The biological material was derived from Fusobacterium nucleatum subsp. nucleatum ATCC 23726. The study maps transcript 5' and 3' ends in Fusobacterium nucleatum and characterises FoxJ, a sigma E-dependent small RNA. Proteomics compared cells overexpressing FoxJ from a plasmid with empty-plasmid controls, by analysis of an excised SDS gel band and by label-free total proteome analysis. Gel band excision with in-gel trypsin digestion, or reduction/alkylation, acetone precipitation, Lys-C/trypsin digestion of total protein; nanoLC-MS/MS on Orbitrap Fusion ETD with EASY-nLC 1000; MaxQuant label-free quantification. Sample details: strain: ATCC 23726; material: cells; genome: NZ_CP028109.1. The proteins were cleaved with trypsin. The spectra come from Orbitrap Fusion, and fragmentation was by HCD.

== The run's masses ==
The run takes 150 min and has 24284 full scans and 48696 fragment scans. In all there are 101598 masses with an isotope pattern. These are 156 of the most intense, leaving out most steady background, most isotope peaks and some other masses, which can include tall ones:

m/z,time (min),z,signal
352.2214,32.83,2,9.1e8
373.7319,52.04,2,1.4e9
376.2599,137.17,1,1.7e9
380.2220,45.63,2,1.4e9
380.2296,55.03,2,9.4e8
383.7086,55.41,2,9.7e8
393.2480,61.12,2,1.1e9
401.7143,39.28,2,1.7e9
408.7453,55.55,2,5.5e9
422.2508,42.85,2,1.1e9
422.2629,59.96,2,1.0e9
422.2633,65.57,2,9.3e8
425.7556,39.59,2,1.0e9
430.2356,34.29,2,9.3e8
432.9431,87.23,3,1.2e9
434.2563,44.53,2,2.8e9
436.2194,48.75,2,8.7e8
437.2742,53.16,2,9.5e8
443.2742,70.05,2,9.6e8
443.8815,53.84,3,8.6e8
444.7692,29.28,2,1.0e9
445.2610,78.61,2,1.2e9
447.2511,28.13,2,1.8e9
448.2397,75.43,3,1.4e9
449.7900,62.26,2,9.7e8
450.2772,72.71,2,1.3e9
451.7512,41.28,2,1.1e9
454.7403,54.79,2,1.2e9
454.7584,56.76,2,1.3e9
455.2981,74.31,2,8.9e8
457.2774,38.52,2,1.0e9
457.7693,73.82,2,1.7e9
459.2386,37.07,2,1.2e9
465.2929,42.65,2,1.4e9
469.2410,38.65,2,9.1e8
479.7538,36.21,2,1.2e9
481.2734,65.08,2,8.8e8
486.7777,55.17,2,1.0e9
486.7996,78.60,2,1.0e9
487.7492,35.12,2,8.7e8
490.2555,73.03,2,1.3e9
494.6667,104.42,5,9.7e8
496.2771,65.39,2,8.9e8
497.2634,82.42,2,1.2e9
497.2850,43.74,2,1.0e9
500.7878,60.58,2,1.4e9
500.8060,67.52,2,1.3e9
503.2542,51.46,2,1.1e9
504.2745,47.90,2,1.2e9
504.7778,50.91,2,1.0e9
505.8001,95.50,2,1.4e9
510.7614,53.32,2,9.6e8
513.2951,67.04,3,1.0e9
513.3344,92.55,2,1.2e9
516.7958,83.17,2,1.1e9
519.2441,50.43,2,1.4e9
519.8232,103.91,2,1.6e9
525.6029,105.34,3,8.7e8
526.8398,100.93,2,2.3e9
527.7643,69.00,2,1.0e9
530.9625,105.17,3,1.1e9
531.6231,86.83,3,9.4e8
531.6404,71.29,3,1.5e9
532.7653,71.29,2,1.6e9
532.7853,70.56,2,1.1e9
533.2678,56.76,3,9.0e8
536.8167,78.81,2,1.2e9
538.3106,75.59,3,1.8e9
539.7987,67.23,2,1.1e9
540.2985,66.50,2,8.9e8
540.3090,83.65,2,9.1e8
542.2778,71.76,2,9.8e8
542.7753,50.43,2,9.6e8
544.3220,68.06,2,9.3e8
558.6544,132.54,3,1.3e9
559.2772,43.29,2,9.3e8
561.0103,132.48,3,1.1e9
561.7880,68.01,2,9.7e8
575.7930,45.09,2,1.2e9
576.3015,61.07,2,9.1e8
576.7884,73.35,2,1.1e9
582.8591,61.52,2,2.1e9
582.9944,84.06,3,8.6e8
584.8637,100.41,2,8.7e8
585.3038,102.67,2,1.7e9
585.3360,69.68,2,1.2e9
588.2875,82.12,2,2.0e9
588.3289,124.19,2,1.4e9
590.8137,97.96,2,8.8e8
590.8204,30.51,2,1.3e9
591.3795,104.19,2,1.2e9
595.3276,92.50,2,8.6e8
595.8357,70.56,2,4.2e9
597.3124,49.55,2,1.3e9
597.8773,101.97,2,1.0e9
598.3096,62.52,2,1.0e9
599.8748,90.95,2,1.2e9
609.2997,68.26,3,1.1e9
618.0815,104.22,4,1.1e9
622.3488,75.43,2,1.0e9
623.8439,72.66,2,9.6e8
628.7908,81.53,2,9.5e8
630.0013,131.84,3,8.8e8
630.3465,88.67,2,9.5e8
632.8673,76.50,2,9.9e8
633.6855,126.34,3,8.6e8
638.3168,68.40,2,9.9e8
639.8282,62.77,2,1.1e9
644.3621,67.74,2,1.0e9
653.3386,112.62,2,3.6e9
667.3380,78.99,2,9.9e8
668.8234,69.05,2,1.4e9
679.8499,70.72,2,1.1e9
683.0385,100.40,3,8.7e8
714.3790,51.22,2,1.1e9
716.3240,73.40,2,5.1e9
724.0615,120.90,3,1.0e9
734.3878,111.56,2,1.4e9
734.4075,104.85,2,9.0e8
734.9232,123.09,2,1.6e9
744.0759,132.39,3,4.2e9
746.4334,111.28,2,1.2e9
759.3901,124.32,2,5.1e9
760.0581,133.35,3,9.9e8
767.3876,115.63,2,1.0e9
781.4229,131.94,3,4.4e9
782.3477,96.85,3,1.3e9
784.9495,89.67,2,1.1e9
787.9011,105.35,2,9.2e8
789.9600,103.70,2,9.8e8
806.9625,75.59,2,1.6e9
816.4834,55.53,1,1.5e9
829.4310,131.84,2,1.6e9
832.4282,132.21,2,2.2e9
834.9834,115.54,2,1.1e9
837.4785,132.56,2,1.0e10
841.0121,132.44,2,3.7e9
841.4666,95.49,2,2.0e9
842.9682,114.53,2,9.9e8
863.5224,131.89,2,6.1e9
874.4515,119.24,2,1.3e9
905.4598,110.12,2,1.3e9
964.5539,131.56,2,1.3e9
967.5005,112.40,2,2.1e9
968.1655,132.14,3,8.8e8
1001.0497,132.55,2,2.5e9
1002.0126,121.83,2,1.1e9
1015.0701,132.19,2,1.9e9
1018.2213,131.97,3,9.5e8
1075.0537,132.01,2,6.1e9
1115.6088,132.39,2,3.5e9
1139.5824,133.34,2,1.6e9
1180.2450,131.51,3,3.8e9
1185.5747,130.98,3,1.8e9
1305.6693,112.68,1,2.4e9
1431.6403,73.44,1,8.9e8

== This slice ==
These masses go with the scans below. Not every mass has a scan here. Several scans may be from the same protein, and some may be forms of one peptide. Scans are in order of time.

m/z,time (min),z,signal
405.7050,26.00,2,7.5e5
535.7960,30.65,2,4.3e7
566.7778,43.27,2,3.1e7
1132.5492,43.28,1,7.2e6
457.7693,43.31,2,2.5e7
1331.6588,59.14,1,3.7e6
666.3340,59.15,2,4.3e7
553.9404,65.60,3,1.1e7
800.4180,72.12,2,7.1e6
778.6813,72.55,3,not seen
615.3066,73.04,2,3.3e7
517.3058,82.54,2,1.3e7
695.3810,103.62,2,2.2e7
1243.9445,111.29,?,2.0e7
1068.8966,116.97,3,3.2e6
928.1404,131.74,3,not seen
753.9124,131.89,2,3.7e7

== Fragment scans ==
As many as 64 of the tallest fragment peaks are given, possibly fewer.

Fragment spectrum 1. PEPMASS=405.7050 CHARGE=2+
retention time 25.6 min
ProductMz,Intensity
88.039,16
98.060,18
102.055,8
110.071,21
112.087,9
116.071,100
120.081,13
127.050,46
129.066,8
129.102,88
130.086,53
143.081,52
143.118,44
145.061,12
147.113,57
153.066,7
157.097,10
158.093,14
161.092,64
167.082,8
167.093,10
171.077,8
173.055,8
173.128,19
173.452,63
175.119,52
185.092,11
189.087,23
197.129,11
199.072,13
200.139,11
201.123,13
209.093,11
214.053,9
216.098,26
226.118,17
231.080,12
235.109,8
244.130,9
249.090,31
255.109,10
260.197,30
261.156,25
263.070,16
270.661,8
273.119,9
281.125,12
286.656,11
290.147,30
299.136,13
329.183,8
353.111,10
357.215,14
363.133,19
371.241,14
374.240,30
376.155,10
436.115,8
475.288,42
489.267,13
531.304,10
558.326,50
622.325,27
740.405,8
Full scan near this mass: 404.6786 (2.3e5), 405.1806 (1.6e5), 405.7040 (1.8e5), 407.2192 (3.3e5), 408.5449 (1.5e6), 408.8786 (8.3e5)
What it could be:
  STM(+15.99)TNLK [almost certain]
Ion assignments: [(129.102, "y1-H2O"), (130.086, "y1-NH3"), (147.113, "y1"), (161.092, "a2"), (171.077, "b2-H2O"), (189.087, "b2"), (260.197, "y2"), (329.183, "int. TNL"), (357.215, "y3-NH3"), (363.133, "int. M(+15.99)TN"), (374.240, "y3"), (475.288, "y4"), (558.326, "y5-CH4SO"), (622.325, "y5")]

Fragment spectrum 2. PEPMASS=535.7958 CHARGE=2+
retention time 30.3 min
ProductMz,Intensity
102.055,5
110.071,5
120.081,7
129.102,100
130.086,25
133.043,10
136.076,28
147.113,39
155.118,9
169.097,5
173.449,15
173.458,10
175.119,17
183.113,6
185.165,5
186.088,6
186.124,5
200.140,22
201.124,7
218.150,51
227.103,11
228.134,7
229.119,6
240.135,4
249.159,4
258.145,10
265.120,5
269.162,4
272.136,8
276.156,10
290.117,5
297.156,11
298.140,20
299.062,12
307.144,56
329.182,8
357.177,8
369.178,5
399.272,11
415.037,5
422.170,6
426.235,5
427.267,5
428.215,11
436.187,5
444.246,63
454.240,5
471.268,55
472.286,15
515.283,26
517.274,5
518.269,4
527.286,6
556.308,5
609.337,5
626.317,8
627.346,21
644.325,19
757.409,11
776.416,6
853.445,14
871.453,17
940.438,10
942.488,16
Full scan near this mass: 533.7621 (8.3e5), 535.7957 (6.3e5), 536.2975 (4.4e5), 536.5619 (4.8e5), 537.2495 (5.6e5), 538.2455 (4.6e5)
What it could be:
  KANIEAPEAK [almost certain]
Ion assignments: [(102.055, "immonium E"), (129.102, "y1-H2O"), (130.086, "y1-NH3"), (147.113, "y1"), (169.097, "int. AP"), (183.113, "b2-NH3"), (186.088, "int. AN"), (200.140, "b2"), (201.124, "y2-NH3"), (218.150, "y2"), (227.103, "int. PE"), (228.134, "int. NI"), (258.145, "y5 2+"), (297.156, "b3-NH3"), (298.140, "int. EAP"), (329.182, "y3-H2O"), (357.177, "int. NIE"), (369.178, "int. APEA"), (399.272, "a4"), (426.235, "y4-H2O"), (427.267, "b4"), (428.215, "int. ANIE"), (444.246, "y4"), (515.283, "y5"), (527.286, "precursor-NH3 2+"), (556.308, "b5"), (609.337, "b6-H2O"), (626.317, "y6-H2O"), (627.346, "b6"), (644.325, "y6"), (757.409, "y7"), (853.445, "b8"), (871.453, "y8"), (942.488, "y9")]

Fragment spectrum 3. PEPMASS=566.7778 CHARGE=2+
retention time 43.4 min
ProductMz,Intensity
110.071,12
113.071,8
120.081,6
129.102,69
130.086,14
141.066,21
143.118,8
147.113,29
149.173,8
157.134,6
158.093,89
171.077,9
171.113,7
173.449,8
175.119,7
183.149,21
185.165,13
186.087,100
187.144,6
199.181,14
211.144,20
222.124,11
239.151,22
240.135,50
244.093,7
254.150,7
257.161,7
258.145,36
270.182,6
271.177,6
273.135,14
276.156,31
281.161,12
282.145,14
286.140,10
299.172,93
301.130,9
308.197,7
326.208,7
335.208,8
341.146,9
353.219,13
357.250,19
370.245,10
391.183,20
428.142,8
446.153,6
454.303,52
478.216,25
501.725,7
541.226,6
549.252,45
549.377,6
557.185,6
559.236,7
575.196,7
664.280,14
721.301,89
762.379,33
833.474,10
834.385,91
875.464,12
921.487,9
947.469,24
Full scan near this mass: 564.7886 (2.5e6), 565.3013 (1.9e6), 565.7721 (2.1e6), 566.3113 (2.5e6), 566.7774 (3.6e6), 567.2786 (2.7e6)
What it could be:
  NAIIGDASDEK [almost certain]
Ion assignments: [(129.102, "y1-H2O"), (130.086, "y1-NH3"), (143.118, "int. IG-CO"), (147.113, "y1"), (158.093, "a2"), (171.113, "int. IG"), (186.087, "b2"), (244.093, "int. GDA"), (258.145, "y2-H2O"), (271.177, "a3"), (276.156, "y2"), (281.161, "b3-H2O"), (282.145, "b3-NH3"), (286.140, "int. IGD"), (299.172, "b3"), (391.183, "y3"), (478.216, "y4"), (549.252, "y5"), (664.280, "y6"), (721.301, "y7"), (834.385, "y8"), (947.469, "y9")]

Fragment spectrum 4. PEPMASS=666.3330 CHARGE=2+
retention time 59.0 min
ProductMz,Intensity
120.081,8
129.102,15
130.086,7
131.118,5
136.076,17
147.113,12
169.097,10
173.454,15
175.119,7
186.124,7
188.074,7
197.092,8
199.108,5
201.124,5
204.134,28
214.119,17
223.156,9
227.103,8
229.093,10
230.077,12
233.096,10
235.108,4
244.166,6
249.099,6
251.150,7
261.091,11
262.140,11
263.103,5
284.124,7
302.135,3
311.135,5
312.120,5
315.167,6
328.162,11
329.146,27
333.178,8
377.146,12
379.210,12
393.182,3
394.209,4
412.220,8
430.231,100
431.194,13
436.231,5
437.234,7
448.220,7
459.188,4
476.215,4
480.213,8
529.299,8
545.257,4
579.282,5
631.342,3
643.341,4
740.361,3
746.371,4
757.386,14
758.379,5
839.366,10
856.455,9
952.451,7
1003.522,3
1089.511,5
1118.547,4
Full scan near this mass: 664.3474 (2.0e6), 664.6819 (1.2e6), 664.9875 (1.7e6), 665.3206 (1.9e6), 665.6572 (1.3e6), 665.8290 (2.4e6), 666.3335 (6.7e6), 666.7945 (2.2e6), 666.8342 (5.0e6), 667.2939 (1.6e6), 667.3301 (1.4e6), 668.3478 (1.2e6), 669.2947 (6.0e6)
What it could be:
  VNDFVNNVPEGK [almost certain]
Ion assignments: [(120.081, "immonium F"), (129.102, "y1-H2O"), (130.086, "y1-NH3"), (147.113, "y1"), (186.124, "a2"), (197.092, "b2-NH3"), (199.108, "int. PE-CO"), (204.134, "y2"), (214.119, "b2"), (227.103, "int. PE"), (229.093, "int. NN"), (230.077, "int. ND"), (235.108, "int. DF-CO"), (263.103, "int. DF"), (284.124, "int. PEG"), (311.135, "b3-H2O"), (312.120, "b3-NH3"), (315.167, "y3-H2O"), (328.162, "int. VNN"), (329.146, "b3"), (333.178, "y3"), (377.146, "int. NDF"), (412.220, "y4-H2O"), (430.231, "y4"), (448.220, "a4"), (459.188, "b4-NH3"), (476.215, "b4"), (529.299, "y5"), (643.341, "y6"), (740.361, "y7-NH3"), (757.386, "y7"), (856.455, "y8"), (1003.522, "y9"), (1118.547, "y10")]
Further peaks fit a co-eluting peptide: IQHIMEVSMDK (2+), giving y2 262.140, b3 379.210, y3 393.182, y4 480.213, y5 579.282, y7 839.366, y8 952.451, y9 1089.511

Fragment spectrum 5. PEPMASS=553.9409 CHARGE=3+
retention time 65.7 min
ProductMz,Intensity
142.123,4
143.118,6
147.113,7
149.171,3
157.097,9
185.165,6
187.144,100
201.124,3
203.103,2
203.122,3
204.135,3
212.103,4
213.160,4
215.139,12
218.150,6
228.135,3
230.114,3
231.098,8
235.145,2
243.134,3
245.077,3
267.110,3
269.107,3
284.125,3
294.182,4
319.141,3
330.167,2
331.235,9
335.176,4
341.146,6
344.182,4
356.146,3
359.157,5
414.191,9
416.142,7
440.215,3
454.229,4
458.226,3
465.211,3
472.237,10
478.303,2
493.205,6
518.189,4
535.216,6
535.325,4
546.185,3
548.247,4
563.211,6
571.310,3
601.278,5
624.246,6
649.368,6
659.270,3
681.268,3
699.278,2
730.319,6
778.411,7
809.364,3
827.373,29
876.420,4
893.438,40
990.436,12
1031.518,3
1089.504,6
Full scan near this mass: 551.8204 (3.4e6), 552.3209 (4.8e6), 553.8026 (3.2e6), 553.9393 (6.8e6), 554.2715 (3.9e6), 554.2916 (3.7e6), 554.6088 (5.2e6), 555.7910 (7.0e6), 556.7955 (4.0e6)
What it could be:
  VGATEIVYPEEHMGK [almost certain]
Ion assignments: [(147.113, "y1"), (157.097, "b2"), (204.135, "y2"), (212.103, "int. GAT-H2O"), (228.135, "b3"), (230.114, "int. GAT"), (335.176, "y3"), (344.182, "int. TEI"), (356.146, "int. PEE"), (359.157, "int. GATE"), (414.191, "y7 2+"), (440.215, "b5-H2O"), (458.226, "b5"), (472.237, "y4"), (493.205, "int. PEEH"), (571.310, "b6"), (601.278, "y5"), (624.246, "int. PEEHM"), (681.268, "int. PEEHMG"), (730.319, "y6"), (809.364, "y7-H2O"), (827.373, "y7"), (990.436, "y8"), (1089.504, "y9")]
Further peaks fit a co-eluting peptide: TIDENGFLAK (2+), giving b2 215.139, y2 218.150, b3 330.167, y3 331.235, y4 478.303, y5 535.325, y6 649.368, y7 778.411, y8 893.438

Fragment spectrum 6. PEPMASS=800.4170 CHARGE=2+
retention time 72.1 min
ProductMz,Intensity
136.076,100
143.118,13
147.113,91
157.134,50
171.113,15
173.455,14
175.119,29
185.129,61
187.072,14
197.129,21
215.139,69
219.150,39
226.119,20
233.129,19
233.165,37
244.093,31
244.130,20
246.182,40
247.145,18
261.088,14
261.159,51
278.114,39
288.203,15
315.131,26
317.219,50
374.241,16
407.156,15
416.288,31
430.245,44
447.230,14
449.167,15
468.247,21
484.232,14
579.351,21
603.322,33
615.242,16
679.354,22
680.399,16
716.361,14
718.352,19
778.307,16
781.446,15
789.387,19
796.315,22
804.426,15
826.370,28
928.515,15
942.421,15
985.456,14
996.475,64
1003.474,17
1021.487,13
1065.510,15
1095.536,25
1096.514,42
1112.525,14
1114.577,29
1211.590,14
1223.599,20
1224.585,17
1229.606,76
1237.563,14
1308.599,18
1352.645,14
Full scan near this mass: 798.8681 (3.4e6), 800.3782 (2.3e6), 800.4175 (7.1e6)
What it could be:
  ELKDGEFTTYVAVK [almost certain]
Ion assignments: [(136.076, "immonium Y"), (147.113, "y1"), (215.139, "a2"), (246.182, "y2"), (317.219, "y3"), (416.288, "y4"), (449.167, "int. DGEF"), (468.247, "b4-H2O"), (579.351, "y5"), (679.354, "y12 2+"), (680.399, "y6"), (781.446, "y7"), (928.515, "y8"), (1003.474, "b9-H2O"), (1021.487, "b9"), (1114.577, "y10"), (1211.590, "y11-H2O"), (1229.606, "y11")]

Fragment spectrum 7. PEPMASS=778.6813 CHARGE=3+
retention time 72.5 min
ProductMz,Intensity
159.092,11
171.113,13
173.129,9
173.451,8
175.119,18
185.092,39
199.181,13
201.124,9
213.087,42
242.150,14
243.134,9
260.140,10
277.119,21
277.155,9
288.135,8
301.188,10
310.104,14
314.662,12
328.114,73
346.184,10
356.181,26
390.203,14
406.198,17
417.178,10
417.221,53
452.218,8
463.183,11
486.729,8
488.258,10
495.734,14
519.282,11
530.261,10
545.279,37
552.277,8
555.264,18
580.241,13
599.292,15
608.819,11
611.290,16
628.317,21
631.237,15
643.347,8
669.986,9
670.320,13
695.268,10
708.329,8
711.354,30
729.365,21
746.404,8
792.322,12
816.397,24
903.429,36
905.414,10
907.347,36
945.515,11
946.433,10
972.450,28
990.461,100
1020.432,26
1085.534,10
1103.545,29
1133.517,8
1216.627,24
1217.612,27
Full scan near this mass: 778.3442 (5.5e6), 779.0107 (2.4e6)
What it could be: unknown

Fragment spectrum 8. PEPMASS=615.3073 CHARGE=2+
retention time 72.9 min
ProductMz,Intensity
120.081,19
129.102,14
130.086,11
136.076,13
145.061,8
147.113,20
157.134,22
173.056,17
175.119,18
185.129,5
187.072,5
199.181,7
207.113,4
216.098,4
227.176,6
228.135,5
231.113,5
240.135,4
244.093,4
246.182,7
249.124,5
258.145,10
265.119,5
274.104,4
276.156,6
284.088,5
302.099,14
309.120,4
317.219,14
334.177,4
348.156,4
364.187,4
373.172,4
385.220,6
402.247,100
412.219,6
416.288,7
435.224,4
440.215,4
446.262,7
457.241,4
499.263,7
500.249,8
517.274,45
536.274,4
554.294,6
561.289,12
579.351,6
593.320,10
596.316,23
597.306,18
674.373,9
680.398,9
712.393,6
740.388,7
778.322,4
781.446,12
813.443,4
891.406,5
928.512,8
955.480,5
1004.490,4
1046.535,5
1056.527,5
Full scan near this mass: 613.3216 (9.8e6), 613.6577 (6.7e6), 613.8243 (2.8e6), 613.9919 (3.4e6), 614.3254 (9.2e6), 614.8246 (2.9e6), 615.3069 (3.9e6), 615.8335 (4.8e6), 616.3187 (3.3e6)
Against scan 6, the neutral mass is about 370.22 Da lighter. Recurring here: scan 6's y1, y2, y3, y4, y5, y6, y7 and y8.
What it could be:
  DGEFTTYVAVK [almost certain]
Ion assignments: [(120.081, "immonium F"), (129.102, "y1-H2O"), (130.086, "y1-NH3"), (136.076, "immonium Y"), (145.061, "a2"), (147.113, "y1"), (173.056, "b2"), (246.182, "y2"), (274.104, "a3"), (284.088, "b3-H2O"), (302.099, "b3"), (317.219, "y3"), (334.177, "int. YVA"), (364.187, "int. TYV"), (416.288, "y4"), (435.224, "int. TYVA"), (579.351, "y5"), (680.398, "y6"), (781.446, "y7"), (928.512, "y8")]

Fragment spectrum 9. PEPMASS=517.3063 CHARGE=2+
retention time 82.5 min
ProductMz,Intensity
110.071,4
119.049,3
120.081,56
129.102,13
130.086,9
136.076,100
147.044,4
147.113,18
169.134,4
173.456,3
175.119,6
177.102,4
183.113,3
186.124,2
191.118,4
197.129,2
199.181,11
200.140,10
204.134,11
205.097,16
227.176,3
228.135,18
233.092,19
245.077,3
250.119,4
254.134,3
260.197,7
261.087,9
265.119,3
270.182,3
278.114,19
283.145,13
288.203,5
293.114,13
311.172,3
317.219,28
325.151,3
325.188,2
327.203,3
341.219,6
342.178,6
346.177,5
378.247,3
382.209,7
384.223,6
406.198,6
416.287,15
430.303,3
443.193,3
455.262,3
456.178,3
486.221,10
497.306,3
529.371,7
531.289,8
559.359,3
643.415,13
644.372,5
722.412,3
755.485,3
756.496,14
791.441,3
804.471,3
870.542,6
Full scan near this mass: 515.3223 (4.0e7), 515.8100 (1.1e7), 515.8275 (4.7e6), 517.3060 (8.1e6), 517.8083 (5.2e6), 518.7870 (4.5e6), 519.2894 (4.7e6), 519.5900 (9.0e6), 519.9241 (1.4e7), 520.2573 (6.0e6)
What it could be:
  YNINIVGIK [almost certain]
Ion assignments: [(129.102, "y1-H2O"), (130.086, "y1-NH3"), (136.076, "immonium Y"), (147.113, "y1"), (200.140, "int. NI-CO"), (228.135, "int. NI"), (250.119, "a2"), (260.197, "y2"), (261.087, "b2-NH3"), (270.182, "int. IVG"), (278.114, "b2"), (317.219, "y3"), (327.203, "int. NIV"), (341.219, "int. INI"), (342.178, "int. NIN"), (384.223, "int. NIVG"), (416.287, "y4"), (455.262, "int. NINI"), (529.371, "y5"), (643.415, "y6"), (756.496, "y7"), (870.542, "y8")]

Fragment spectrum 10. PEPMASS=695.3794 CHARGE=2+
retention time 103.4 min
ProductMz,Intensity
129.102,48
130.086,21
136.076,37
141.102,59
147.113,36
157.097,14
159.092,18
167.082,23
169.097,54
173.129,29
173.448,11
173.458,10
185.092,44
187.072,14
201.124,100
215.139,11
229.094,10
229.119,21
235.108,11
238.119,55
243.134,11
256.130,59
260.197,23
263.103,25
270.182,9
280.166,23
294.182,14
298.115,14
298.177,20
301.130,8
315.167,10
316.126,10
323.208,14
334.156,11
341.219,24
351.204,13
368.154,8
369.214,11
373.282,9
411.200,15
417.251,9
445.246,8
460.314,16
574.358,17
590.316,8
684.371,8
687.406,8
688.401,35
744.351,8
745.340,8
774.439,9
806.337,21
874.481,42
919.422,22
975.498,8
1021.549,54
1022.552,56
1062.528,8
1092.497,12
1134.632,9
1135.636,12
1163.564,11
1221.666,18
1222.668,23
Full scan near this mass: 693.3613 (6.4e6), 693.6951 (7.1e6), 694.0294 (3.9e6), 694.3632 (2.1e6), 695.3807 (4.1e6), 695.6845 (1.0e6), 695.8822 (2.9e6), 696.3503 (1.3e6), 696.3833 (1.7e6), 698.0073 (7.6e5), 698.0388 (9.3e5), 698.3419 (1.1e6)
What it could be:
  APSIFWNNSLIK [almost certain]
Ion assignments: [(129.102, "y1-H2O"), (130.086, "y1-NH3"), (141.102, "a2"), (147.113, "y1"), (159.092, "immonium W"), (169.097, "b2"), (238.119, "b3-H2O"), (256.130, "b3"), (260.197, "y2"), (280.166, "int. PSI-H2O"), (298.115, "int. NNS-H2O"), (298.177, "int. PSI"), (315.167, "int. NSL"), (316.126, "int. NNS"), (341.219, "a4"), (351.204, "b4-H2O"), (369.214, "b4"), (373.282, "y3"), (445.246, "int. PSIF"), (460.314, "y4"), (574.358, "y5"), (688.401, "y6"), (874.481, "y7"), (1021.549, "y8"), (1022.552, "y8 isotope"), (1134.632, "y9"), (1135.636, "y9 isotope"), (1221.666, "y10"), (1222.668, "y10 isotope")]

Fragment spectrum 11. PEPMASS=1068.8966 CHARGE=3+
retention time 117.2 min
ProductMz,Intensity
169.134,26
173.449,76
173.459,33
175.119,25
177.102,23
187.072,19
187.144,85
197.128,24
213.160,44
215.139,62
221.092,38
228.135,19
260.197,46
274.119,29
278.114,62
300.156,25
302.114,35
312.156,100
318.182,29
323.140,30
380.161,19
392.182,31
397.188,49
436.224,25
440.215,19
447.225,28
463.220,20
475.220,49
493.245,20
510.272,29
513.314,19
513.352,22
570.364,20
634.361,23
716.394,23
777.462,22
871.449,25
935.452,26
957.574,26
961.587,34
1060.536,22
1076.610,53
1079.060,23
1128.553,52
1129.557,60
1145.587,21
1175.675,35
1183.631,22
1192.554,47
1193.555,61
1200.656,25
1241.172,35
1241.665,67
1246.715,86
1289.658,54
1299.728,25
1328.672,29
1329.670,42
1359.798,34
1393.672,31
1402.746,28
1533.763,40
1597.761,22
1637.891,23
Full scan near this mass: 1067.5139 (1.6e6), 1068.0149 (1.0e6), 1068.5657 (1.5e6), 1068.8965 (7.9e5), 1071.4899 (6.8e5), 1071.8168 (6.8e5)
What it could be:
  TLYSAGEIVLGVDTNEELVQDKIDNNILK with an M+1 precursor [highly likely]
Ion assignments: [(187.144, "y3 2+"), (197.128, "b2-H2O"), (215.139, "b2"), (260.197, "y2"), (300.156, "int. GEI"), (447.225, "b4-H2O"), (716.394, "y6"), (957.574, "y8"), (1079.060, "y19 2+"), (1183.631, "y10-NH3"), (1200.656, "y10"), (1241.665, "y22 2+"), (1299.728, "y11")]

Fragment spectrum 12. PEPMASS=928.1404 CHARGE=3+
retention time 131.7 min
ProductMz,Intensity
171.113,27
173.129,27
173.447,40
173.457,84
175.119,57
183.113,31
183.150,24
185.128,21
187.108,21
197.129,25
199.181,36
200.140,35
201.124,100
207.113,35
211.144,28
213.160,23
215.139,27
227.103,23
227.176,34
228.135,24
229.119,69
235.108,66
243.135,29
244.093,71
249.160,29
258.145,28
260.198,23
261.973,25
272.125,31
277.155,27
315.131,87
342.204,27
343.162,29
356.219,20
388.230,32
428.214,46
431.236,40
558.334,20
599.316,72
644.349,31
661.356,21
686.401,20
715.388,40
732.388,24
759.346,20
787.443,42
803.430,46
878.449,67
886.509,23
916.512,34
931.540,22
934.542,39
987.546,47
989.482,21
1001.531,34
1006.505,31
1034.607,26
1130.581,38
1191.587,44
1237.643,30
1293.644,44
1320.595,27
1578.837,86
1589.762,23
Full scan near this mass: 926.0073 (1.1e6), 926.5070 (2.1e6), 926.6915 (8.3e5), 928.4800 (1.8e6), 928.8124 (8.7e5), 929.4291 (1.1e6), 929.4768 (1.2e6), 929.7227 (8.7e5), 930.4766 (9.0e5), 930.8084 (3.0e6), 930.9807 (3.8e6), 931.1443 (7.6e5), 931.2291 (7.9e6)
What it could be: unidentified

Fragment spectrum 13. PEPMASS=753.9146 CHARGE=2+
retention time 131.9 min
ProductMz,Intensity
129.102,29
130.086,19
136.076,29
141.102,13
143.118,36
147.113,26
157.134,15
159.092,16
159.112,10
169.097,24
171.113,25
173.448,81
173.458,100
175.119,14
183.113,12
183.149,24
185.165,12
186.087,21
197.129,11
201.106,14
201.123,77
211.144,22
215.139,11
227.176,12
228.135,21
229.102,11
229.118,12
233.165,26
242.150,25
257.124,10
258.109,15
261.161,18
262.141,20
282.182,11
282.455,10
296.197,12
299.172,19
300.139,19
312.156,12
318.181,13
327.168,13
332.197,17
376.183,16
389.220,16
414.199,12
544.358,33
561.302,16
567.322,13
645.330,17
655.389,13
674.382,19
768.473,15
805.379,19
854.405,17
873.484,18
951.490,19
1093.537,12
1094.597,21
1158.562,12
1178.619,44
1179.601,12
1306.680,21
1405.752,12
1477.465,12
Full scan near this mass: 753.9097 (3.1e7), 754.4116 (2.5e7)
What it could be: no confident match

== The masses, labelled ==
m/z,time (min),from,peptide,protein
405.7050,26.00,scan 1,STM(+15.99)TNLK,HicB family protein (D5RBM6)
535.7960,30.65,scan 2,KANIEAPEAK,HicB family protein (D5RBM6)
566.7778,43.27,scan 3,NAIIGDASDEK,ktrA
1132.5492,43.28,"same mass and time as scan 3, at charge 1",NAIIGDASDEK,ktrA
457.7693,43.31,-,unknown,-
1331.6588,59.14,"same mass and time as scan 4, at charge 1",VNDFVNNVPEGK,HicB family protein (D5RBM6)
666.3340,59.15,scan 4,VNDFVNNVPEGK,HicB family protein (D5RBM6)
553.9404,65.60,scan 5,VGATEIVYPEEHMGK,ktrA
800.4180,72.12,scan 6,ELKDGEFTTYVAVK,HicB family protein (D5RBM6)
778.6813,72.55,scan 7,unknown,-
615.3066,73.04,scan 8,DGEFTTYVAVK,HicB family protein (D5RBM6)
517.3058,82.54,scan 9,YNINIVGIK,ktrA
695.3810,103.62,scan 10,APSIFWNNSLIK,ktrA
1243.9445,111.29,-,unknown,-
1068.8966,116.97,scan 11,TLYSAGEIVLGVDTNEELVQDKIDNNILK with an M+1 precursor,ktrA
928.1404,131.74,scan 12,unknown,-
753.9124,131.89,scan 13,unknown,-

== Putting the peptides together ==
- Scans 1, 2, 4, 6 and 8: 5 peptides of HicB family protein (HMPREF0397_0611, D5RBM6). These scans cover residues 55-64, 72-85, 92-98 and 114-125 of its 290 residues.
- Scans 3, 5, 9, 10 and 11: 5 peptides of TrkA N-terminal domain protein (ktrA, D5RFL6). These scans cover residues 19-58, 112-126, 154-165 and 172-180 of its 218 residues.